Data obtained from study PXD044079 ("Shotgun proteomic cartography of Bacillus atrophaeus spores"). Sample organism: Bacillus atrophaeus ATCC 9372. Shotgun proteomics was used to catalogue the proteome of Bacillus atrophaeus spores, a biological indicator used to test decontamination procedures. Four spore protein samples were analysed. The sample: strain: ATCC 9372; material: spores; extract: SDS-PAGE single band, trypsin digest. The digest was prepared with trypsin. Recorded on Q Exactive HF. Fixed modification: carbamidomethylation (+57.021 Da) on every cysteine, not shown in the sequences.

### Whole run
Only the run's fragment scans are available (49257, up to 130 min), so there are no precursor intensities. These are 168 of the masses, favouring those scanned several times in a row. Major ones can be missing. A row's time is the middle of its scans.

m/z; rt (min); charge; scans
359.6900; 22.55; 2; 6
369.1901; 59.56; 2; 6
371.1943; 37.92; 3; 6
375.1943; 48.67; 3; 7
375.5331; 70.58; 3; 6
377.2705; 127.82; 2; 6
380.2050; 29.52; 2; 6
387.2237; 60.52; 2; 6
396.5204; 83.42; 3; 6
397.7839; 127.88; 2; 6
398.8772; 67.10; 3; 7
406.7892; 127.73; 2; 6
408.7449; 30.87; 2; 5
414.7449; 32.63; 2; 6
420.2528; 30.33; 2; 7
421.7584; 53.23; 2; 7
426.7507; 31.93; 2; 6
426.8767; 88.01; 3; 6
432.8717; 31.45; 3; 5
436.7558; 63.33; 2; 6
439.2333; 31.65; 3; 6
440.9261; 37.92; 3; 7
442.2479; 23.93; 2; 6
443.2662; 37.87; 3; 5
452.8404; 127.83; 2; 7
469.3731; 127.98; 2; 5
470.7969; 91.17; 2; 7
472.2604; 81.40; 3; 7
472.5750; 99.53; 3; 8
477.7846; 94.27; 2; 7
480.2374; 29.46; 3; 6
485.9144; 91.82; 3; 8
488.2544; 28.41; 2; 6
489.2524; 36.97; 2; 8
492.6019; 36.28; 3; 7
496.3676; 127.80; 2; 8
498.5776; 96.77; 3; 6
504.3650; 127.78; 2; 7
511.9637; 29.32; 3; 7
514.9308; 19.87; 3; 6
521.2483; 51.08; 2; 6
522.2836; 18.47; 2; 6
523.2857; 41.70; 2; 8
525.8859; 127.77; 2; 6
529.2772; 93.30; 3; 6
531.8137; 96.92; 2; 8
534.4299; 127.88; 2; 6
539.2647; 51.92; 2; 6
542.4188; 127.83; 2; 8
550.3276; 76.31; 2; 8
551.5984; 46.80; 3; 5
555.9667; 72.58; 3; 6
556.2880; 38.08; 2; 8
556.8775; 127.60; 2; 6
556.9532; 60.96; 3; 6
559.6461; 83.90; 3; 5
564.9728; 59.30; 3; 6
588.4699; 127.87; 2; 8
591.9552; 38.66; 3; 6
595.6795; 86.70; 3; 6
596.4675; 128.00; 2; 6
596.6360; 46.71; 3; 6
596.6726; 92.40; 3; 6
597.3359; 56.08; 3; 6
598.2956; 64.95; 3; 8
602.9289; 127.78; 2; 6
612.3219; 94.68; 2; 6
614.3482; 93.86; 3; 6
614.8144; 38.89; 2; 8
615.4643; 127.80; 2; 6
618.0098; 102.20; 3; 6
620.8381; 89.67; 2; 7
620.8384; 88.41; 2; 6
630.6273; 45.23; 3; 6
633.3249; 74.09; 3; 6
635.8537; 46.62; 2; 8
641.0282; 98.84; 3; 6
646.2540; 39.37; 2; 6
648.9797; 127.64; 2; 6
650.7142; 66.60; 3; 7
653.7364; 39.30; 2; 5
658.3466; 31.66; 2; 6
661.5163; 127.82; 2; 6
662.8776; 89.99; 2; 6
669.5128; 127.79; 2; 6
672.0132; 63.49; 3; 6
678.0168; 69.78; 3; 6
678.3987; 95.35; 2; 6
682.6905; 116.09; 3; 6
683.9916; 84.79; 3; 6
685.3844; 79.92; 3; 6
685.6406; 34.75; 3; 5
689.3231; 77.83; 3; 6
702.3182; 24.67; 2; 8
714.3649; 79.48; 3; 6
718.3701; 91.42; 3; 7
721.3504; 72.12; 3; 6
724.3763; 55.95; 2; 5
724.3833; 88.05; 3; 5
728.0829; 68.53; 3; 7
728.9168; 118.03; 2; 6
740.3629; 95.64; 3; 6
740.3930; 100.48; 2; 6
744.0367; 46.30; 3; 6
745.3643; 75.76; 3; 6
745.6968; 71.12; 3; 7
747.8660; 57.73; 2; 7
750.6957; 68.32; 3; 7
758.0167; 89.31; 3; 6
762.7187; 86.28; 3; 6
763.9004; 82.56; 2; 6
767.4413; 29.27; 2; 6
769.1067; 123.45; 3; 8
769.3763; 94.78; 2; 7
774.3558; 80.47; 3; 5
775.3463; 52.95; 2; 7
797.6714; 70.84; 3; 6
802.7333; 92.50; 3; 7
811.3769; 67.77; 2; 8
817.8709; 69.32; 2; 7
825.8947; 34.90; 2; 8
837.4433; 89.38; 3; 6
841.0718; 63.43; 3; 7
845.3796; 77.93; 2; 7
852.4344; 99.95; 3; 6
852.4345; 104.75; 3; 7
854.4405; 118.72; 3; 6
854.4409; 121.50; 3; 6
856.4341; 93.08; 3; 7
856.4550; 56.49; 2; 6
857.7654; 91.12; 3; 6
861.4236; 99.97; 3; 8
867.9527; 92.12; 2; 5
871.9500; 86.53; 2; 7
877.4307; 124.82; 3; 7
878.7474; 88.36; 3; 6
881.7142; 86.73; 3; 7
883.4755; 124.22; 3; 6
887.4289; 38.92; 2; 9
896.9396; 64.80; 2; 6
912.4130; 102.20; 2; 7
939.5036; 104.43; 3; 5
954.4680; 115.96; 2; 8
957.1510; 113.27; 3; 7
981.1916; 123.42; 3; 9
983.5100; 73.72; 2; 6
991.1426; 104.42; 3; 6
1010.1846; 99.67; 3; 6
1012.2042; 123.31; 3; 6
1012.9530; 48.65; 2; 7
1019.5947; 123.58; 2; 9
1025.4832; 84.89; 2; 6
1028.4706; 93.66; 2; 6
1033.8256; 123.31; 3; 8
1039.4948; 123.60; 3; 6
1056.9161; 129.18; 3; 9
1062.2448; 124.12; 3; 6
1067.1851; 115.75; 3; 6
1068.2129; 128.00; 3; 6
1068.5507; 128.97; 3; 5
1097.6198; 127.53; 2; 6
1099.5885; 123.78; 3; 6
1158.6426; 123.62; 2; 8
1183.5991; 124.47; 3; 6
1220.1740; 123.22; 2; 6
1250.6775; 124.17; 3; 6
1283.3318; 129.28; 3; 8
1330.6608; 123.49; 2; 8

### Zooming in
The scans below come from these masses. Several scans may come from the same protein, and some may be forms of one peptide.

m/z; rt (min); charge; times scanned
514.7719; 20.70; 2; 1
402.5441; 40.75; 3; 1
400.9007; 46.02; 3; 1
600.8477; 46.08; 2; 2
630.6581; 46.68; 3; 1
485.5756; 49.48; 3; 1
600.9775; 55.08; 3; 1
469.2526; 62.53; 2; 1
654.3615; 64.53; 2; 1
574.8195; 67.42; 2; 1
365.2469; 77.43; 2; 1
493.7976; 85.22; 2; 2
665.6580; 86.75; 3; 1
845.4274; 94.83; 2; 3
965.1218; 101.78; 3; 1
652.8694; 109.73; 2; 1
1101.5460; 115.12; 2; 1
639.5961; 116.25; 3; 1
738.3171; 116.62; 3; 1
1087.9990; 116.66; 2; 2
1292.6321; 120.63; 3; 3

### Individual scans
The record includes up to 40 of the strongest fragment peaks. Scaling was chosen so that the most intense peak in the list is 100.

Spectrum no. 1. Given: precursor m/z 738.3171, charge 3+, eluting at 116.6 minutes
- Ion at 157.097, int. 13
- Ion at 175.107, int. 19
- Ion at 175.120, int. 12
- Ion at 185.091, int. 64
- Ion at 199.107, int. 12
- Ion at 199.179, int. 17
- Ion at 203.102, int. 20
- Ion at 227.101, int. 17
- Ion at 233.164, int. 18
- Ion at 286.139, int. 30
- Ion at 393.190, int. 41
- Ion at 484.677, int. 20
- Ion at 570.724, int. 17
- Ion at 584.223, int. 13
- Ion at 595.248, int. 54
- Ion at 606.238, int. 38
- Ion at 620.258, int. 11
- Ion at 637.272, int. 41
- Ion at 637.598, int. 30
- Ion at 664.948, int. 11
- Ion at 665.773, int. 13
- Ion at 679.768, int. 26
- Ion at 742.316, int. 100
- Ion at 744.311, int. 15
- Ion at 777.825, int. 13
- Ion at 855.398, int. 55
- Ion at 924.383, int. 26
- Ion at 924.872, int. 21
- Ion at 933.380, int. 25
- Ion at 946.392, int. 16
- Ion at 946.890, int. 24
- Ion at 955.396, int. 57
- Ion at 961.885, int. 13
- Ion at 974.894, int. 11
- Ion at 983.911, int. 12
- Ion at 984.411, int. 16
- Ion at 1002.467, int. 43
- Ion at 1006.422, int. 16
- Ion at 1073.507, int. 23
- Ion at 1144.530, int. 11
Match: TTTPEEVGDTAAFLFSDMSR and a calcium ion in place of two protons (+37.947 Da), position not fixed by the fragments (highly likely, 90%)
Source protein: Enoyl-[acyl-carrier-protein] reductase [NADH] (BATR1942_03505, A0ABN3Z797)
Peak annotations:
mz,ion
175.120,y1
393.190,y3
595.248,y5
742.316,y6
855.398,y7
1002.467,y8
1073.507,y9
777.825,y14++
955.396,y17++
637.272,y17+++
203.102,b2
946.392,y17-H2O++
946.890,y17-NH3++
185.091,b2-H2O
286.139,b3-H2O
175.107,a2
157.097,int(VG)
199.107,int(TP)
227.101,int(PE)

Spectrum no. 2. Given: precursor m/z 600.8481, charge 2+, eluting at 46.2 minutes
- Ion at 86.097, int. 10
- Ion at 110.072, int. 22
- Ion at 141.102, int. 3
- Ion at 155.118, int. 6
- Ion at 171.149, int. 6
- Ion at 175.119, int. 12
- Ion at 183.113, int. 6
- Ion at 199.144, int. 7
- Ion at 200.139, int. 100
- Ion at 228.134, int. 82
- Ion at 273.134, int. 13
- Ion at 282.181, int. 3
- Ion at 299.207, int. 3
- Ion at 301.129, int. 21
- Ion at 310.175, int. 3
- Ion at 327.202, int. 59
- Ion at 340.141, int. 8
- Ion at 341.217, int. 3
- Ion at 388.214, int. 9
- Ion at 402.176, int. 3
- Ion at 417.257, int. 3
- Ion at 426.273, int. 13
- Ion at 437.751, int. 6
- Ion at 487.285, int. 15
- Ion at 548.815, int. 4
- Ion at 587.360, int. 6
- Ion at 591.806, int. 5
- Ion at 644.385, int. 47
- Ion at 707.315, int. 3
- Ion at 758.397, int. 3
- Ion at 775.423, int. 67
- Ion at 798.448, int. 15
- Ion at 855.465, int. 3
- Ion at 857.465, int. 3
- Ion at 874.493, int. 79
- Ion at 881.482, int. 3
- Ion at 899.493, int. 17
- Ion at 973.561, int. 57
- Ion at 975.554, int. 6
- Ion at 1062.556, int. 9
Match: NIVVMGVANKR (almost certain, 99%)
Source protein: Enoyl-[acyl-carrier-protein] reductase [NADH] (BATR1942_03505, A0ABN3Z797)
Peak annotations:
mz,ion
175.119,y1
417.257,y3
587.360,y5
644.385,y6
775.423,y7
388.214,y7++
874.493,y8
437.751,y8++
973.561,y9
487.285,y9++
228.134,b2
327.202,b3
426.273,b4
758.397,y7-NH3
857.465,y8-NH3
310.175,b3-NH3
200.139,a2
299.207,a3
171.149,int(VV-CO)
199.144,int(VV)
86.097,immonium L/I
Looks chimeric with: HYTPEQLVGR (2+, m/z 600.31): b2 301.129, b3 402.176, y7 798.448, y8 899.493, y9 1062.556

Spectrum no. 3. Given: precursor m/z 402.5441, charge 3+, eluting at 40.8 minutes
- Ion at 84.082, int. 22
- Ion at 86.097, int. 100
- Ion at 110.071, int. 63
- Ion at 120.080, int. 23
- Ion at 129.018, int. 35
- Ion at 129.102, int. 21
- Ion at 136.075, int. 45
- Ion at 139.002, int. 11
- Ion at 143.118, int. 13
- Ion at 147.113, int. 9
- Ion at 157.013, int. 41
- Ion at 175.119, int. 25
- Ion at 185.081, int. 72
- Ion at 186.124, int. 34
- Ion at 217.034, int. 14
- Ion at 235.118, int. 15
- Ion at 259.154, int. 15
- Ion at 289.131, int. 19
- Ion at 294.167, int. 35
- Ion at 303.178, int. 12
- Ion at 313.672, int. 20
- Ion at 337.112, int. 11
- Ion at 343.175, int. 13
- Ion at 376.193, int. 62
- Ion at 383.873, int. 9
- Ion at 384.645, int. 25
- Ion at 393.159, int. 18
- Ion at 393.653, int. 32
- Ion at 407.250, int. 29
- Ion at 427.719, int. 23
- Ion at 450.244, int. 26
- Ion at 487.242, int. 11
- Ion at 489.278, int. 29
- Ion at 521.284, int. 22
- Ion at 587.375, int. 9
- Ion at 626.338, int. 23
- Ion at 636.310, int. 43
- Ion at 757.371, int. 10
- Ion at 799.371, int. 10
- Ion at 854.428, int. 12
Match: RHLYDAFQR (almost certain, 99%)
Source protein: SIR2-like domain-containing protein (BATR1942_18100, A0ABM5M326)
Peak annotations:
mz,ion
175.119,y1
303.178,y2
450.244,y3
521.284,y4
636.310,y5
799.371,y6
294.167,b2
407.250,b3
343.175,b5++
86.097,immonium L/I
110.071,immonium H
120.080,immonium F
136.075,immonium Y

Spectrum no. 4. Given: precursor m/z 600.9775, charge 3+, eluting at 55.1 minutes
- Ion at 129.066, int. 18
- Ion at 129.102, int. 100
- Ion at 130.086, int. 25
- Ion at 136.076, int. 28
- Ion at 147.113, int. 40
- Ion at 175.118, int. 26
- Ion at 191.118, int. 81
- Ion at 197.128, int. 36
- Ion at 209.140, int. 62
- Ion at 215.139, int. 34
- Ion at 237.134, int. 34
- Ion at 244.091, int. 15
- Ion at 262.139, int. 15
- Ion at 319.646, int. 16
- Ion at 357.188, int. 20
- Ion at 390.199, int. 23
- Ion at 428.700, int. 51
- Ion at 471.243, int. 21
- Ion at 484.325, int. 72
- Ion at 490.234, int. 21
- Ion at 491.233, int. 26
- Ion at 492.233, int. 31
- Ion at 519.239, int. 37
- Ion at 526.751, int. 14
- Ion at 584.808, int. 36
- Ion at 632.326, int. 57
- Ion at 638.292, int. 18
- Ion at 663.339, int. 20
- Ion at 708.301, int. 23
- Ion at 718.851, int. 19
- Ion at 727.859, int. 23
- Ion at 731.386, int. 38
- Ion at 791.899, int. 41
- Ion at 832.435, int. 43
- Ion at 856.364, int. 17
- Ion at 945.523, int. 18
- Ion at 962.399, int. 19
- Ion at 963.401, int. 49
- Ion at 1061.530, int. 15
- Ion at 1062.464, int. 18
Match: AFKEAGHDLTVIENEK (almost certain, 99%)
Source protein: YfkM (BATR1942_01500, A0ABM5LTU7)
Peak annotations:
mz,ion
147.113,y1
390.199,y3
519.239,y4
632.326,y5
731.386,y6
832.435,y7
945.523,y8
663.339,y12++
727.859,y13++
791.899,y14++
428.700,b8++
129.102,y1-H2O
130.086,y1-NH3
718.851,y13-H2O++
191.118,a2
129.066,int(AG)
197.128,int(LT-H2O)
215.139,int(LT)
244.091,int(EN)

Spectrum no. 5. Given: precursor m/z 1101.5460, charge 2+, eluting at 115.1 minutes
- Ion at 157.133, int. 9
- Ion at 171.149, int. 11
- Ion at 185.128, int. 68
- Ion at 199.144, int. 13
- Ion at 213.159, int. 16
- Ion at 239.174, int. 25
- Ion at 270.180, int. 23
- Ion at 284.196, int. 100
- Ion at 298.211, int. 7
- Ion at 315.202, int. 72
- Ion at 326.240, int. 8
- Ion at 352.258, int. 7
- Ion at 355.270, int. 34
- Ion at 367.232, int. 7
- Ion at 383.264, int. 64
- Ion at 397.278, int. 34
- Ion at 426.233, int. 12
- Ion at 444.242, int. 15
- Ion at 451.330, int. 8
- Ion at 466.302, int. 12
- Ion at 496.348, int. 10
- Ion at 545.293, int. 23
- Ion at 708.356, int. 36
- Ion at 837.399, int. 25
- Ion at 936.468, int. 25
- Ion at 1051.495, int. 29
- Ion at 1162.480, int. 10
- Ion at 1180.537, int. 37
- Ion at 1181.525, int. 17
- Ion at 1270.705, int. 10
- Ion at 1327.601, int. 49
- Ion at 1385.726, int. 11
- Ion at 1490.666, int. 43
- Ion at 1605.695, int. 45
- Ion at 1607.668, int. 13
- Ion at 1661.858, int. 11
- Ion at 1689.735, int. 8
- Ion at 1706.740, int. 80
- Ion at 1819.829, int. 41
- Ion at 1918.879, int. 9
Match: IAVVLTDYFEDVEYTEPAK (almost certain, 99%)
Source protein: YfkM (BATR1942_01500, A0ABM5LTU7)
Peak annotations:
mz,ion
315.202,y3
444.242,y4
545.293,y5
708.356,y6
837.399,y7
936.468,y8
1051.495,y9
1180.537,y10
1327.601,y11
1490.666,y12
1605.695,y13
1706.740,y14
1819.829,y15
1918.879,y16
185.128,b2
284.196,b3
383.264,b4
496.348,b5
426.233,y4-H2O
157.133,a2
355.270,a4
171.149,int(VV-CO)
199.144,int(VV)
213.159,int(VL)
270.180,int(AVV)

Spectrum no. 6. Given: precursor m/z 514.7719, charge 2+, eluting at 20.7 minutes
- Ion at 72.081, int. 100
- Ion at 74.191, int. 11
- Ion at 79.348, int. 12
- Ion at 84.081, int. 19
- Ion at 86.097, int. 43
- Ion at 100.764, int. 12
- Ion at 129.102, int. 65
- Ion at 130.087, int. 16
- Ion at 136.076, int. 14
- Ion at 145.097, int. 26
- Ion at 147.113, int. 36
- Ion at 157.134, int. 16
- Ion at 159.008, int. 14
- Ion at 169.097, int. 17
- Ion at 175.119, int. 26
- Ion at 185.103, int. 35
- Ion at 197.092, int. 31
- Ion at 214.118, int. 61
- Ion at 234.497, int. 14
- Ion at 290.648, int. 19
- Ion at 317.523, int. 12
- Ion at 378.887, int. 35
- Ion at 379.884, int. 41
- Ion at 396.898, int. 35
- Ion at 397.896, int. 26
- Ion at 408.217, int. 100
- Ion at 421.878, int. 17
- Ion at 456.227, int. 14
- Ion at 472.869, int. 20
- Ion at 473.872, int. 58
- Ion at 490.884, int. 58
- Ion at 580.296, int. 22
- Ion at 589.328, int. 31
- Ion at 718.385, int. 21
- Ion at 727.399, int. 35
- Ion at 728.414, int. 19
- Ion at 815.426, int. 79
Match: VNPENTQVK (almost certain, 99%)
Source protein: SIR2-like domain-containing protein (BATR1942_18100, A0ABM5M326)
Peak annotations:
mz,ion
147.113,y1
589.328,y5
815.426,y7
408.217,y7++
214.118,b2
129.102,y1-H2O
130.087,y1-NH3
456.227,y8-H2O++
197.092,b2-NH3
72.081,immonium V
84.081,immonium K-NH3

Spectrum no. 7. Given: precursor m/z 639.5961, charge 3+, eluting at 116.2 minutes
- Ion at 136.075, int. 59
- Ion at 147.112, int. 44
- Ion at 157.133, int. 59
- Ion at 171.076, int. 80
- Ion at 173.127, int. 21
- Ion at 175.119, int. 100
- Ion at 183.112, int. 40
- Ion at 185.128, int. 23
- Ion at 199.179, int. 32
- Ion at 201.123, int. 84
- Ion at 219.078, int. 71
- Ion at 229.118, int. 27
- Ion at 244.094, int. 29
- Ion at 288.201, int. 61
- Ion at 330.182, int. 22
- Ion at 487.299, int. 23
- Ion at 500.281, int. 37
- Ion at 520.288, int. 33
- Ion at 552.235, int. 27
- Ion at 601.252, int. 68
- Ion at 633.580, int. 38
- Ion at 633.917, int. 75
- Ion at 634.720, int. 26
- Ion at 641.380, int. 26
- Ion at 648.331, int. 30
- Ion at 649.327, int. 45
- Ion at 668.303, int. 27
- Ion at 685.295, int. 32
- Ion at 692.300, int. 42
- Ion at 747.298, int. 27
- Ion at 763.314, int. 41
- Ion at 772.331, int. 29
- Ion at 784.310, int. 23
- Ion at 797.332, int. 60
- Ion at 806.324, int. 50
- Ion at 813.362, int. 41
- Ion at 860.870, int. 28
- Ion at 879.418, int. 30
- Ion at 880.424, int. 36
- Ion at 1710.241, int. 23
Match: none found

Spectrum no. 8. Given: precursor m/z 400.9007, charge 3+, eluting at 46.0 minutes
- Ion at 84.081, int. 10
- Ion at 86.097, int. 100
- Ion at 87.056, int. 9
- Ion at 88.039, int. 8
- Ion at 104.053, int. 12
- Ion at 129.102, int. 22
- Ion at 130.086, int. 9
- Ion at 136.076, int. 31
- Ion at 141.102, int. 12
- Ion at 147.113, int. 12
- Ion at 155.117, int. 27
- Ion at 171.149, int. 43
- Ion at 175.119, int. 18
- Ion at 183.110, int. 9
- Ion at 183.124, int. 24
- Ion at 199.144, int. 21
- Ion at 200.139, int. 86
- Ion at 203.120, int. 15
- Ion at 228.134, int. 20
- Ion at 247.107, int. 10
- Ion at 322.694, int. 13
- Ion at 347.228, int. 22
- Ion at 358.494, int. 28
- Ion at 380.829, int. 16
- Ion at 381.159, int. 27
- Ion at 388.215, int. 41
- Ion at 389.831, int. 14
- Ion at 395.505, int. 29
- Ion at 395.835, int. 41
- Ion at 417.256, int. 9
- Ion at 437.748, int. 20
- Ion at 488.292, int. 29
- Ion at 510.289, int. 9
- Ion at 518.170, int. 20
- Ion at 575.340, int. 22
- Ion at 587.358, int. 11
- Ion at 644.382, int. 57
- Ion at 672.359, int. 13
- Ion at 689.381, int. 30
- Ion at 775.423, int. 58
Same neutral mass as scan 2, in a different charge state and at about the same time. Shared peaks include scan 2's b2, y1, y3, y5, y6, y7, y7++ and y8++.
Match: NIVVMGVANKR (almost certain, 99%)
Source protein: Enoyl-[acyl-carrier-protein] reductase [NADH] (BATR1942_03505, A0ABN3Z797)
Peak annotations:
mz,ion
175.119,y1
417.256,y3
488.292,y4
587.358,y5
644.382,y6
322.694,y6++
775.423,y7
388.215,y7++
437.748,y8++
228.134,b2
87.056,a1
200.139,a2
171.149,int(VV-CO)
199.144,int(VV)
84.081,immonium K-NH3
86.097,immonium L/I
104.053,immonium M

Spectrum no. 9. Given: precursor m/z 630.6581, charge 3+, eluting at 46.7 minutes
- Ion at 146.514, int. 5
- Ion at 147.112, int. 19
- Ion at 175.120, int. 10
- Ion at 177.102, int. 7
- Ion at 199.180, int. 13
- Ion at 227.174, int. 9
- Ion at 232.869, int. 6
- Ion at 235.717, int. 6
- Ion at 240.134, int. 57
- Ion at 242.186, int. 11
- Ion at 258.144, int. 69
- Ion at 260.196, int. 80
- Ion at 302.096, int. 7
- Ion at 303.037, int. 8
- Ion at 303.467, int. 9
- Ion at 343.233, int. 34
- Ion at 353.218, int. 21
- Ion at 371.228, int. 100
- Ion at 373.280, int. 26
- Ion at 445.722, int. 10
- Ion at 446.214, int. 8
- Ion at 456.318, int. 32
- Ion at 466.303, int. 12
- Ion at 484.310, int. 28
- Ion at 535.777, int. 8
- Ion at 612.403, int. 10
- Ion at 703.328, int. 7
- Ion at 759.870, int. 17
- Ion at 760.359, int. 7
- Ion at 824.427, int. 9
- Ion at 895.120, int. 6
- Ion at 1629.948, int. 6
Match: no confident match

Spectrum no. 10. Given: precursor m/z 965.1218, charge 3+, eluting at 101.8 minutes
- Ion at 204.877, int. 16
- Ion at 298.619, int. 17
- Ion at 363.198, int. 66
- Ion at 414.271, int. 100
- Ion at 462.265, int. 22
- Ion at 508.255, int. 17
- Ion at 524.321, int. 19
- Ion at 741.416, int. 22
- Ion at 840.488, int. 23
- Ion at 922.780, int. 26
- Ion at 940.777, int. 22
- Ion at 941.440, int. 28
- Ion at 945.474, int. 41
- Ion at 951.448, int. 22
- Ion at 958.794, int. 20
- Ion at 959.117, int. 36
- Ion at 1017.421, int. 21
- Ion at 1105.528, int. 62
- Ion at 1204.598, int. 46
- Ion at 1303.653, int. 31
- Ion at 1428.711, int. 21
Match: VDM(+15.99)ENAGANVVDEEVVVCQNQLVTSR at M+2 (about even, 60%)
Source protein: YfkM (BATR1942_01500, A0ABM5LTU7), if the peptide is right
Peak annotations:
mz,ion
363.198,y3
462.265,y4
1105.528,y9
1204.598,y10
1303.653,y11
1017.421,b10

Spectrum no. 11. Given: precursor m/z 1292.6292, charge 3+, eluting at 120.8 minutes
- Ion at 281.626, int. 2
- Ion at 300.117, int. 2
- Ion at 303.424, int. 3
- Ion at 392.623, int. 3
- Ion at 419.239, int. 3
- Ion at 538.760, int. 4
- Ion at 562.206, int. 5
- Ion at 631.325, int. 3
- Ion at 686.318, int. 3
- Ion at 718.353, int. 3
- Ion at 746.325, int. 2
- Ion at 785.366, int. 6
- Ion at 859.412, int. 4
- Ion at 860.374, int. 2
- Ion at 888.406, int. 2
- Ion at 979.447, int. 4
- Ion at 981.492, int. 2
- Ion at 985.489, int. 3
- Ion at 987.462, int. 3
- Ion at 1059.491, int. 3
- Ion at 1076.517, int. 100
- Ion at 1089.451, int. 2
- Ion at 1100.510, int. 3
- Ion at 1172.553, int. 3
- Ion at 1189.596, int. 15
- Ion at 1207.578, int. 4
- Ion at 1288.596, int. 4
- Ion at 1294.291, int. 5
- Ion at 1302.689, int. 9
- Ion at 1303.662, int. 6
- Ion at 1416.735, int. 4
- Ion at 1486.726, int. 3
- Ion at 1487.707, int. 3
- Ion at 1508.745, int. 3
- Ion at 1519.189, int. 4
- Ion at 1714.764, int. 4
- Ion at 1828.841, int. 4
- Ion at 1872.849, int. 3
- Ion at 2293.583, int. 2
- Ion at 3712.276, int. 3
Match: GKQGDAEVTVDASIDEVNPSDFDALLIPGGFSPDMLR (highly likely, 90%)
Source protein: YfkM (BATR1942_01500, A0ABM5LTU7)
Peak annotations:
mz,ion
419.239,y3
631.325,y5
718.353,y6
979.447,y9
1076.517,y10
538.760,y10++
1189.596,y11
1302.689,y12
686.318,b7
785.366,b8
985.489,b10
1100.510,b11
1486.726,b15
1828.841,b18
1059.491,y10-NH3
1172.553,y11-NH3
300.117,int(PSD)

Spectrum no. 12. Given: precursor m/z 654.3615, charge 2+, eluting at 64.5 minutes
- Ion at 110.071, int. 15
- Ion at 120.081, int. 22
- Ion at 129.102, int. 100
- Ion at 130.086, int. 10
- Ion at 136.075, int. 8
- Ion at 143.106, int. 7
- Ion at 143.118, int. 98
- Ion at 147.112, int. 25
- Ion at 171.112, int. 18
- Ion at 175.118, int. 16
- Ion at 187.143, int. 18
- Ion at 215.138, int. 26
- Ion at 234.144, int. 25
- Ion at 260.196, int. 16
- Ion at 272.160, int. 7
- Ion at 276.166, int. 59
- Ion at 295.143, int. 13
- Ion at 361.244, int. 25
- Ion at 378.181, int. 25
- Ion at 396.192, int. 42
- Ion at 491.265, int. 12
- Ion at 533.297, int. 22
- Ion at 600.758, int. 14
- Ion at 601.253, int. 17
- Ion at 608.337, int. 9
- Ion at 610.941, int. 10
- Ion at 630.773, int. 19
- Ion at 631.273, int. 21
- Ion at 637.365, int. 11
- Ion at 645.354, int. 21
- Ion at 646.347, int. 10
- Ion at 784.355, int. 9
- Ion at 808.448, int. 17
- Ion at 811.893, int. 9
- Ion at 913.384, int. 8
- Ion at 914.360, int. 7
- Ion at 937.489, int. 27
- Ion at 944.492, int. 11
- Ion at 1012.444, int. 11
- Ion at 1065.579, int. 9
Match: EIKETVFNISK (almost certain, 99%)
Source protein: SIR2-like domain-containing protein (BATR1942_18100, A0ABM5M326)
Peak annotations:
mz,ion
147.112,y1
234.144,y2
608.337,y5
808.448,y7
937.489,y8
1065.579,y9
533.297,y9++
129.102,y1-H2O
130.086,y1-NH3
215.138,a2
645.354,precursor-H2O++
120.081,immonium F

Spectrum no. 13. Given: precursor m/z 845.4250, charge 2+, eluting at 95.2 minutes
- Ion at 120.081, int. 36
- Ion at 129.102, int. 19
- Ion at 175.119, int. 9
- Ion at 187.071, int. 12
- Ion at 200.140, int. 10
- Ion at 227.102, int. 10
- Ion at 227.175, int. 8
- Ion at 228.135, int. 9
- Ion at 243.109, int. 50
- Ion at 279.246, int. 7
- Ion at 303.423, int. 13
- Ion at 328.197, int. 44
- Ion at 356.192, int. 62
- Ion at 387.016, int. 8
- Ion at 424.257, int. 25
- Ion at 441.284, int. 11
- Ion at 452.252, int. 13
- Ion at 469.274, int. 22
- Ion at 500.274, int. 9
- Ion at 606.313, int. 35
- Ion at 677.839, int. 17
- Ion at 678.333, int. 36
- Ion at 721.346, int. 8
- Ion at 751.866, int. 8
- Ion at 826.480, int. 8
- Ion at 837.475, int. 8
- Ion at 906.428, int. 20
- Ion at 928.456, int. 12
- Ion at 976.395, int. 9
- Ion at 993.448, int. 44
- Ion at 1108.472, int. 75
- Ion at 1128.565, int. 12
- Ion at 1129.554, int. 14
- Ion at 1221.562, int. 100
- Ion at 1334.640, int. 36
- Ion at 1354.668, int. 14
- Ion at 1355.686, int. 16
Match: GANLIIDSGGADHFFR (almost certain, 99%)
Source protein: SIR2-like domain-containing protein (BATR1942_18100, A0ABM5M326)
Peak annotations:
mz,ion
175.119,y1
606.313,y4
721.346,y5
906.428,y8
993.448,y9
1108.472,y10
1334.640,y12
243.109,b3
356.192,b4
469.274,b5
1221.562,b13
452.252,b5-NH3
328.197,a4
441.284,a5
187.071,int(AD)
200.140,int(NL-CO)
227.175,int(LI)
228.135,int(NL)
120.081,immonium F

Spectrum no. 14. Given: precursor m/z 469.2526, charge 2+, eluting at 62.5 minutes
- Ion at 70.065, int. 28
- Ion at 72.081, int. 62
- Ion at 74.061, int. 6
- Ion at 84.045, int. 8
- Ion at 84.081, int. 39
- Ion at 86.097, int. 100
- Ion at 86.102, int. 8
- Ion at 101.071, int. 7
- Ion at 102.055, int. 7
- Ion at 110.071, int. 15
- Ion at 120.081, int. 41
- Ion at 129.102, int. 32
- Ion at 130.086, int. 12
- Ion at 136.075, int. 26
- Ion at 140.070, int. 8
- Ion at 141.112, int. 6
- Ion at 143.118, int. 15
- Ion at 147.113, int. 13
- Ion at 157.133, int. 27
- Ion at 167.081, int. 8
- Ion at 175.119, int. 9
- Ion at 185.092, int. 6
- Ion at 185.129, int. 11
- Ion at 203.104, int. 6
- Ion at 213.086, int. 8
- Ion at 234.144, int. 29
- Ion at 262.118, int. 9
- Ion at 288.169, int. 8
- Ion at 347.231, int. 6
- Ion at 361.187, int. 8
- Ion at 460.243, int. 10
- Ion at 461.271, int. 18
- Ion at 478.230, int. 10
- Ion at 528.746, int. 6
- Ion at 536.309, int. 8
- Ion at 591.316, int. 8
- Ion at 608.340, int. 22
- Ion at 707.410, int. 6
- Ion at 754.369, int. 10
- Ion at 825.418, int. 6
Compared with scan 12, this peptide measures about 370.22 Da lighter. Shared peaks include that scan's y1, y2 and y5.
Match: ETVFNISK (almost certain, 99%)
Source protein: SIR2-like domain-containing protein (BATR1942_18100, A0ABM5M326)
Peak annotations:
mz,ion
147.113,y1
234.144,y2
347.231,y3
461.271,y4
608.340,y5
707.410,y6
129.102,y1-H2O
130.086,y1-NH3
591.316,y5-NH3
213.086,b2-H2O
102.055,a1
203.104,a2
460.243,precursor-H2O++
262.118,int(FN)
361.187,int(VFN)
72.081,immonium V
74.061,immonium T
84.045,immonium E-H2O
84.081,immonium K-NH3
86.097,immonium L/I
120.081,immonium F

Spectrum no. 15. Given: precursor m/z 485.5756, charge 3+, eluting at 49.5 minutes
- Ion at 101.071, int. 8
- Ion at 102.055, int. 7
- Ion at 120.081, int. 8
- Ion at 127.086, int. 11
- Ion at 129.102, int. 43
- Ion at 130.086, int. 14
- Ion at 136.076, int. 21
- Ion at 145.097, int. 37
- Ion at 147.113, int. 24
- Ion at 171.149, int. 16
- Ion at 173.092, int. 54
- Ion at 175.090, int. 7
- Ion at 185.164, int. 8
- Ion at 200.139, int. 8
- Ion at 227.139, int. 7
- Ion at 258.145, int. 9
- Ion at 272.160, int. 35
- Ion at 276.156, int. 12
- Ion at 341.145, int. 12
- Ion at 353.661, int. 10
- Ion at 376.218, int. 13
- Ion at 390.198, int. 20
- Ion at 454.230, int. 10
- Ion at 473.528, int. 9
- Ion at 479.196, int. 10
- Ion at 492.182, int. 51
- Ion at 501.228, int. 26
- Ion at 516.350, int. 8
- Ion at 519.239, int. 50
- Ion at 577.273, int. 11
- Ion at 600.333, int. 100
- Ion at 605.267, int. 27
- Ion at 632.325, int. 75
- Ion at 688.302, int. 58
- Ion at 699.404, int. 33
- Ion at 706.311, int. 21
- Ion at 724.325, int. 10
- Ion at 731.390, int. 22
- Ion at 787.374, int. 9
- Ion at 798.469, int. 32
Compared with scan 4, this peptide measures about 346.21 Da lighter. Shared peaks include that scan's y1, y3, y4, y5 and y6.
Match: EAGHDLTVIENEK (almost certain, 99%)
Source protein: YfkM (BATR1942_01500, A0ABM5LTU7)
Peak annotations:
mz,ion
147.113,y1
276.156,y2
390.198,y3
519.239,y4
632.325,y5
731.390,y6
724.325,b7
129.102,y1-H2O
130.086,y1-NH3
258.145,y2-H2O
501.228,y4-H2O
492.182,b5-H2O
605.267,b6-H2O
706.311,b7-H2O
353.661,b7-H2O++
102.055,a1
173.092,a2
Looks chimeric with: TAVVPDQIK (2+, m/z 485.78): b3 272.160, y5 600.333, y6 699.404, y7 798.469

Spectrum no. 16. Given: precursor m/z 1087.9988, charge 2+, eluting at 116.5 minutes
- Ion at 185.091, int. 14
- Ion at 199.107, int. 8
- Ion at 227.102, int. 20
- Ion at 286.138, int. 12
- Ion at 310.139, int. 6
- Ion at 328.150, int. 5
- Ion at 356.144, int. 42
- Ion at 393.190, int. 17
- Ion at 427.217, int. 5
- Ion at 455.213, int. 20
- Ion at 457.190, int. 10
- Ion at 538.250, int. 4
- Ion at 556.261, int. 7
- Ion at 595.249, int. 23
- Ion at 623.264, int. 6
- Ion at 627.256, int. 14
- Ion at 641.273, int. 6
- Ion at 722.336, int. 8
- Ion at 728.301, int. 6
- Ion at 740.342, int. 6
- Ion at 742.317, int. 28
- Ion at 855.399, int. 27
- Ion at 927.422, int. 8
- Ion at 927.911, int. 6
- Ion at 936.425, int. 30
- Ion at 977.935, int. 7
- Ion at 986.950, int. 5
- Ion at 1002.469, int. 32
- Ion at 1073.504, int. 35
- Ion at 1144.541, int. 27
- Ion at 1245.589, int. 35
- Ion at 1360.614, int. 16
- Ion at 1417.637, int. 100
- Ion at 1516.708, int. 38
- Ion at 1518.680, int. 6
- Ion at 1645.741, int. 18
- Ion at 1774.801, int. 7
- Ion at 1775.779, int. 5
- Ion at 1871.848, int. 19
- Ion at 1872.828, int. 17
Compared with scan 1, this peptide measures about 37.95 Da lighter. The peaks in common include that scan's y3, y5, y6, y7, y8 and y9. Moved by the same mass, divided by the ion's charge: scan 1's y17++ to 936.425.
Match: TTTPEEVGDTAAFLFSDMSR (almost certain, 99%)
Source protein: Enoyl-[acyl-carrier-protein] reductase [NADH] (BATR1942_03505, A0ABN3Z797)
Peak annotations:
mz,ion
393.190,y3
595.249,y5
742.317,y6
855.399,y7
1002.469,y8
1073.504,y9
1144.541,y10
1245.589,y11
1360.614,y12
1417.637,y13
1516.708,y14
1645.741,y15
1774.801,y16
1871.848,y17
936.425,y17++
986.950,y18++
927.422,y17-H2O++
927.911,y17-NH3++
977.935,y18-H2O++
185.091,b2-H2O
286.138,b3-H2O
641.273,b6-H2O
740.342,b7-H2O
199.107,int(TP)
227.102,int(PE)
310.139,int(TPE-H2O)
328.150,int(TPE)
356.144,int(PEE)
455.213,int(PEEV)
457.190,int(TPEE)
627.256,int(PEEVGD)

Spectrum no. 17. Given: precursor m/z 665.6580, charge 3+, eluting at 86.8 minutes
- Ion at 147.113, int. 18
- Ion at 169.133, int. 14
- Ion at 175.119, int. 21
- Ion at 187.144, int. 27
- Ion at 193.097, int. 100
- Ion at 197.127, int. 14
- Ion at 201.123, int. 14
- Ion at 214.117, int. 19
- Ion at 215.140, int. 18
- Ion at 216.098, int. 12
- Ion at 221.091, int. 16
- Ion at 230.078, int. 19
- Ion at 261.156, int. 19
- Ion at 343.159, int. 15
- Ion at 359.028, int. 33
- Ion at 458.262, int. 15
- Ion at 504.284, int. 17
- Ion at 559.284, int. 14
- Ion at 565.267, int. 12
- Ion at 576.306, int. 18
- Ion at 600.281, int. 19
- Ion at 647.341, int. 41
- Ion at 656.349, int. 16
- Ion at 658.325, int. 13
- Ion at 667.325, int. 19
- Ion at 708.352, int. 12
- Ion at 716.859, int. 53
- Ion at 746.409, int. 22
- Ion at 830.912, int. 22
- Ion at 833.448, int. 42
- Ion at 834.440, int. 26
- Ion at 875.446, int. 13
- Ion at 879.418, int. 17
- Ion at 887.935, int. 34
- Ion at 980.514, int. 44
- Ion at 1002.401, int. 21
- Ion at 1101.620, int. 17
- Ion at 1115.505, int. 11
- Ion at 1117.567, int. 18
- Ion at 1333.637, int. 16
Match: GYNDIVTDHFSVASQVSR (almost certain, 99%)
Source protein: Molybdate binding regulator (BATR1942_14625, A0ABM5M0T4)
Peak annotations:
mz,ion
175.119,y1
576.306,y5
647.341,y6
746.409,y7
833.448,y8
980.514,y9
1117.567,y10
559.284,y10++
1333.637,y12
667.325,y12++
716.859,y13++
830.912,y15++
887.935,y16++
221.091,b2
658.325,y12-H2O++
708.352,y13-NH3++
879.418,y16-NH3++
193.097,a2
201.123,int(VT)
216.098,int(SQ)
230.078,int(ND)
343.159,int(NDI)

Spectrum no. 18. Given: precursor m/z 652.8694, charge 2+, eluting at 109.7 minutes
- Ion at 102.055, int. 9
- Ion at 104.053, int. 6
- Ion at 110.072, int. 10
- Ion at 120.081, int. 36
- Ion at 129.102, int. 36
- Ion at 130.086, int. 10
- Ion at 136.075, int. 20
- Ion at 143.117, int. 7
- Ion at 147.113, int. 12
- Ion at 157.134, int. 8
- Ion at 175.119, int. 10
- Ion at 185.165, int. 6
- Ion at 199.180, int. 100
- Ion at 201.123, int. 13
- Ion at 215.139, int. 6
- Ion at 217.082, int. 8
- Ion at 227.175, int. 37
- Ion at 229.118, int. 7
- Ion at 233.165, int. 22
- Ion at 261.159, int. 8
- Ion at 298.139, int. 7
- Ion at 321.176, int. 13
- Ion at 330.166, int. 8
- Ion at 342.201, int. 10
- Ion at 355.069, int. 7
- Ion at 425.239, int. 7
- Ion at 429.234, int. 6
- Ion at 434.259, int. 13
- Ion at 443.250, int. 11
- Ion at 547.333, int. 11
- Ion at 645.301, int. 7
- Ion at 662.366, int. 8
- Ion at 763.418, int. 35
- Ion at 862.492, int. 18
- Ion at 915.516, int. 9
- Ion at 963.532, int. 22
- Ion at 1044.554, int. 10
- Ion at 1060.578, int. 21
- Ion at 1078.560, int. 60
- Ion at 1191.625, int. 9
Match: LLDTVTDILSSK (almost certain, 99%)
Source protein: Molybdate binding regulator (BATR1942_14625, A0ABM5M0T4)
Peak annotations:
mz,ion
147.113,y1
321.176,y3
434.259,y4
662.366,y6
763.418,y7
862.492,y8
963.532,y9
1078.560,y10
227.175,b2
342.201,b3
443.250,b4
129.102,y1-H2O
130.086,y1-NH3
425.239,b4-H2O
199.180,a2
201.123,int(TV)
217.082,int(DT)
229.118,int(LD)
330.166,int(LDT)
429.234,int(LDTV)

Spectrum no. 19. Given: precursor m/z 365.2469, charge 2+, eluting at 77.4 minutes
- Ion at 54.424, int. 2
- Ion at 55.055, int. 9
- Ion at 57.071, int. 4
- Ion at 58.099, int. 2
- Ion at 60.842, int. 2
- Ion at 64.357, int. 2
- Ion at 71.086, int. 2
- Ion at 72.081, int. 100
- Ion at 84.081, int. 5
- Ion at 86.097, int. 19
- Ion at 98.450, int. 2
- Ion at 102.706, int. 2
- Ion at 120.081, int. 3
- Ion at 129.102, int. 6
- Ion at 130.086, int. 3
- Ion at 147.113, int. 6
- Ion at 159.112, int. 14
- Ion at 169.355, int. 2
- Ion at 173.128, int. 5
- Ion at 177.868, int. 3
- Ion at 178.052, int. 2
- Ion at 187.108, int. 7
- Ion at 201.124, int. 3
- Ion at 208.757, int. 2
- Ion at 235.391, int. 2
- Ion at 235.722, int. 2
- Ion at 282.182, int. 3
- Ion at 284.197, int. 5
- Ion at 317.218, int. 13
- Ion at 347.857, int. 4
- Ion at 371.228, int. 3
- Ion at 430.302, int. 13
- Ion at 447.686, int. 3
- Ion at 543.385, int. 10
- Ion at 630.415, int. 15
Match: VSLLGLK (almost certain, 99%)
Source protein: SIR2-like domain-containing protein (BATR1942_18100, A0ABM5M326)
Peak annotations:
mz,ion
147.113,y1
317.218,y3
430.302,y4
543.385,y5
630.415,y6
187.108,b2
129.102,y1-H2O
130.086,y1-NH3
282.182,b3-H2O
159.112,a2
173.128,int(SL-CO)
201.124,int(SL)
284.197,int(LLG)
371.228,int(SLLG)
72.081,immonium V
84.081,immonium K-NH3
86.097,immonium L/I

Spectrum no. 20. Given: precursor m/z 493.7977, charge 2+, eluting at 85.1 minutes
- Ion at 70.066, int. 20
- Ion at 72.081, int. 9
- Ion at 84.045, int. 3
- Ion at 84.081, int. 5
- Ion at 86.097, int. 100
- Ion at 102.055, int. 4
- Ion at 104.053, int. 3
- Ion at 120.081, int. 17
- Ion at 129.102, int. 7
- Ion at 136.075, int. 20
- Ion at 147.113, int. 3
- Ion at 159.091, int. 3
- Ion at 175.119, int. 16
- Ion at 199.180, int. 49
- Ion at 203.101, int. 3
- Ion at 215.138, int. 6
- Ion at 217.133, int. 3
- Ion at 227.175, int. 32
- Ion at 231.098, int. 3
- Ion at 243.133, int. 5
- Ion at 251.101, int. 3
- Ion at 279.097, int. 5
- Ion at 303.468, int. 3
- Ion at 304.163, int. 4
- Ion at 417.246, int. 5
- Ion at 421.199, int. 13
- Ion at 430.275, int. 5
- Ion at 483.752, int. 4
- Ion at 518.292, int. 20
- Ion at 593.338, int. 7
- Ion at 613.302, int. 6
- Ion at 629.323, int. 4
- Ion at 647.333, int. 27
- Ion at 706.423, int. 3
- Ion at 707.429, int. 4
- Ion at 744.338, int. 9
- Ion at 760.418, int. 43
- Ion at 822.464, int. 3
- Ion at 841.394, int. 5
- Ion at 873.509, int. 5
Match: LLIETLER (almost certain, 99%)
Source protein: SIR2-like domain-containing protein (BATR1942_18100, A0ABM5M326)
Peak annotations:
mz,ion
175.119,y1
304.163,y2
417.246,y3
518.292,y4
647.333,y5
760.418,y6
873.509,y7
227.175,b2
629.323,y5-H2O
199.180,a2
203.101,int(ET-CO)
215.138,int(TL)
231.098,int(ET)
243.133,int(IE)
84.045,immonium E-H2O
86.097,immonium L/I
102.055,immonium E

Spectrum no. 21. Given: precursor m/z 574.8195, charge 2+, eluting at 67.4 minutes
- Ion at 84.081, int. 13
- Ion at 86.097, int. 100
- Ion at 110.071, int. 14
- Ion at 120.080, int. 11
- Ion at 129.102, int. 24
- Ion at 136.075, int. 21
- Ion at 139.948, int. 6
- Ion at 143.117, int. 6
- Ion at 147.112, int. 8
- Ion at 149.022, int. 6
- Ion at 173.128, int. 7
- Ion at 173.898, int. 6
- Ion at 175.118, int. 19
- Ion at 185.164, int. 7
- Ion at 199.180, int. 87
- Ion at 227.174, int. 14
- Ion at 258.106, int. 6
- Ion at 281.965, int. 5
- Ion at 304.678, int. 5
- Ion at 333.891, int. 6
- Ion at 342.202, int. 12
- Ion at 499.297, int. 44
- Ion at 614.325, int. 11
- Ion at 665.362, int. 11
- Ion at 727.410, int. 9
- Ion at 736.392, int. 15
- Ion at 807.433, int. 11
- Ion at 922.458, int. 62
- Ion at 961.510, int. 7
Match: LIDAAAQTAFK (almost certain, 99%)
Source protein: DinB-like domain-containing protein (BATR1942_13330, A0ABM5M0Q0)
Peak annotations:
mz,ion
147.112,y1
665.362,y6
736.392,y7
807.433,y8
922.458,y9
227.174,b2
342.202,b3
129.102,y1-H2O
199.180,a2
258.106,int(DAA)
84.081,immonium K-NH3
86.097,immonium L/I
120.080,immonium F

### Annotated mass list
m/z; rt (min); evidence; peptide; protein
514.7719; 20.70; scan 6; VNPENTQVK; SIR2-like domain-containing protein (A0ABM5M326)
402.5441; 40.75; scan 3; RHLYDAFQR; SIR2-like domain-containing protein (A0ABM5M326)
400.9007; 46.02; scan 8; NIVVMGVANKR; Enoyl-[acyl-carrier-protein] reductase [NADH] (A0ABN3Z797)
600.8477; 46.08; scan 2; NIVVMGVANKR; Enoyl-[acyl-carrier-protein] reductase [NADH] (A0ABN3Z797)
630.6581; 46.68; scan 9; not assigned; -
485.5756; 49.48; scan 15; EAGHDLTVIENEK; YfkM (A0ABM5LTU7)
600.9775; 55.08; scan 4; AFKEAGHDLTVIENEK; YfkM (A0ABM5LTU7)
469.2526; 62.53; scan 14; ETVFNISK; SIR2-like domain-containing protein (A0ABM5M326)
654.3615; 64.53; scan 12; EIKETVFNISK; SIR2-like domain-containing protein (A0ABM5M326)
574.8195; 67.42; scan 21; LIDAAAQTAFK; DinB-like domain-containing protein (A0ABM5M0Q0)
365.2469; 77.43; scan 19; VSLLGLK; SIR2-like domain-containing protein (A0ABM5M326)
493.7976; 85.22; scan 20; LLIETLER; SIR2-like domain-containing protein (A0ABM5M326)
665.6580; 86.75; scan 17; GYNDIVTDHFSVASQVSR; Molybdate binding regulator (A0ABM5M0T4)
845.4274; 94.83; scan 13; GANLIIDSGGADHFFR; SIR2-like domain-containing protein (A0ABM5M326)
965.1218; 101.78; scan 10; VDM(+15.99)ENAGANVVDEEVVVCQNQLVTSR at M+2 (uncertain); YfkM (A0ABM5LTU7), if the peptide is right
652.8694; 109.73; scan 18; LLDTVTDILSSK; Molybdate binding regulator (A0ABM5M0T4)
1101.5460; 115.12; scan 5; IAVVLTDYFEDVEYTEPAK; YfkM (A0ABM5LTU7)
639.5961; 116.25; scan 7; not assigned; -
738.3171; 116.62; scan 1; TTTPEEVGDTAAFLFSDMSR + a calcium ion in place of two protons (+37.947 Da) (site open); Enoyl-[acyl-carrier-protein] reductase [NADH] (A0ABN3Z797)
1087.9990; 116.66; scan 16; TTTPEEVGDTAAFLFSDMSR; Enoyl-[acyl-carrier-protein] reductase [NADH] (A0ABN3Z797)
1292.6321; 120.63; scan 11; GKQGDAEVTVDASIDEVNPSDFDALLIPGGFSPDMLR; YfkM (A0ABM5LTU7)

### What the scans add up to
- Scans 1, 2, 8 and 16: 2 peptides of Enoyl-[acyl-carrier-protein] reductase [NADH] (BATR1942_03505, A0ABN3Z797). These scans cover residues 9-19 and 221-240 of its 258 residues.
- Scans 3, 6, 12, 13, 14, 19 and 20: 7 peptides of SIR2-like domain-containing protein (BATR1942_18100, A0ABM5M326). These scans cover residues 256-282, 286-294, 372-379, 390-396 and 447-455 of its 584 residues.
- Scans 4, 5, 11 and 15: 4 peptides of YfkM (BATR1942_01500, A0ABM5LTU7). These scans cover residues 5-39 and 45-81 of its 171 residues. Scan 10 may belong here too.
- Scans 17 and 18: 2 peptides of Molybdate binding regulator (BATR1942_14625, A0ABM5M0T4). These scans cover residues 217-234 and 273-284 of its 308 residues.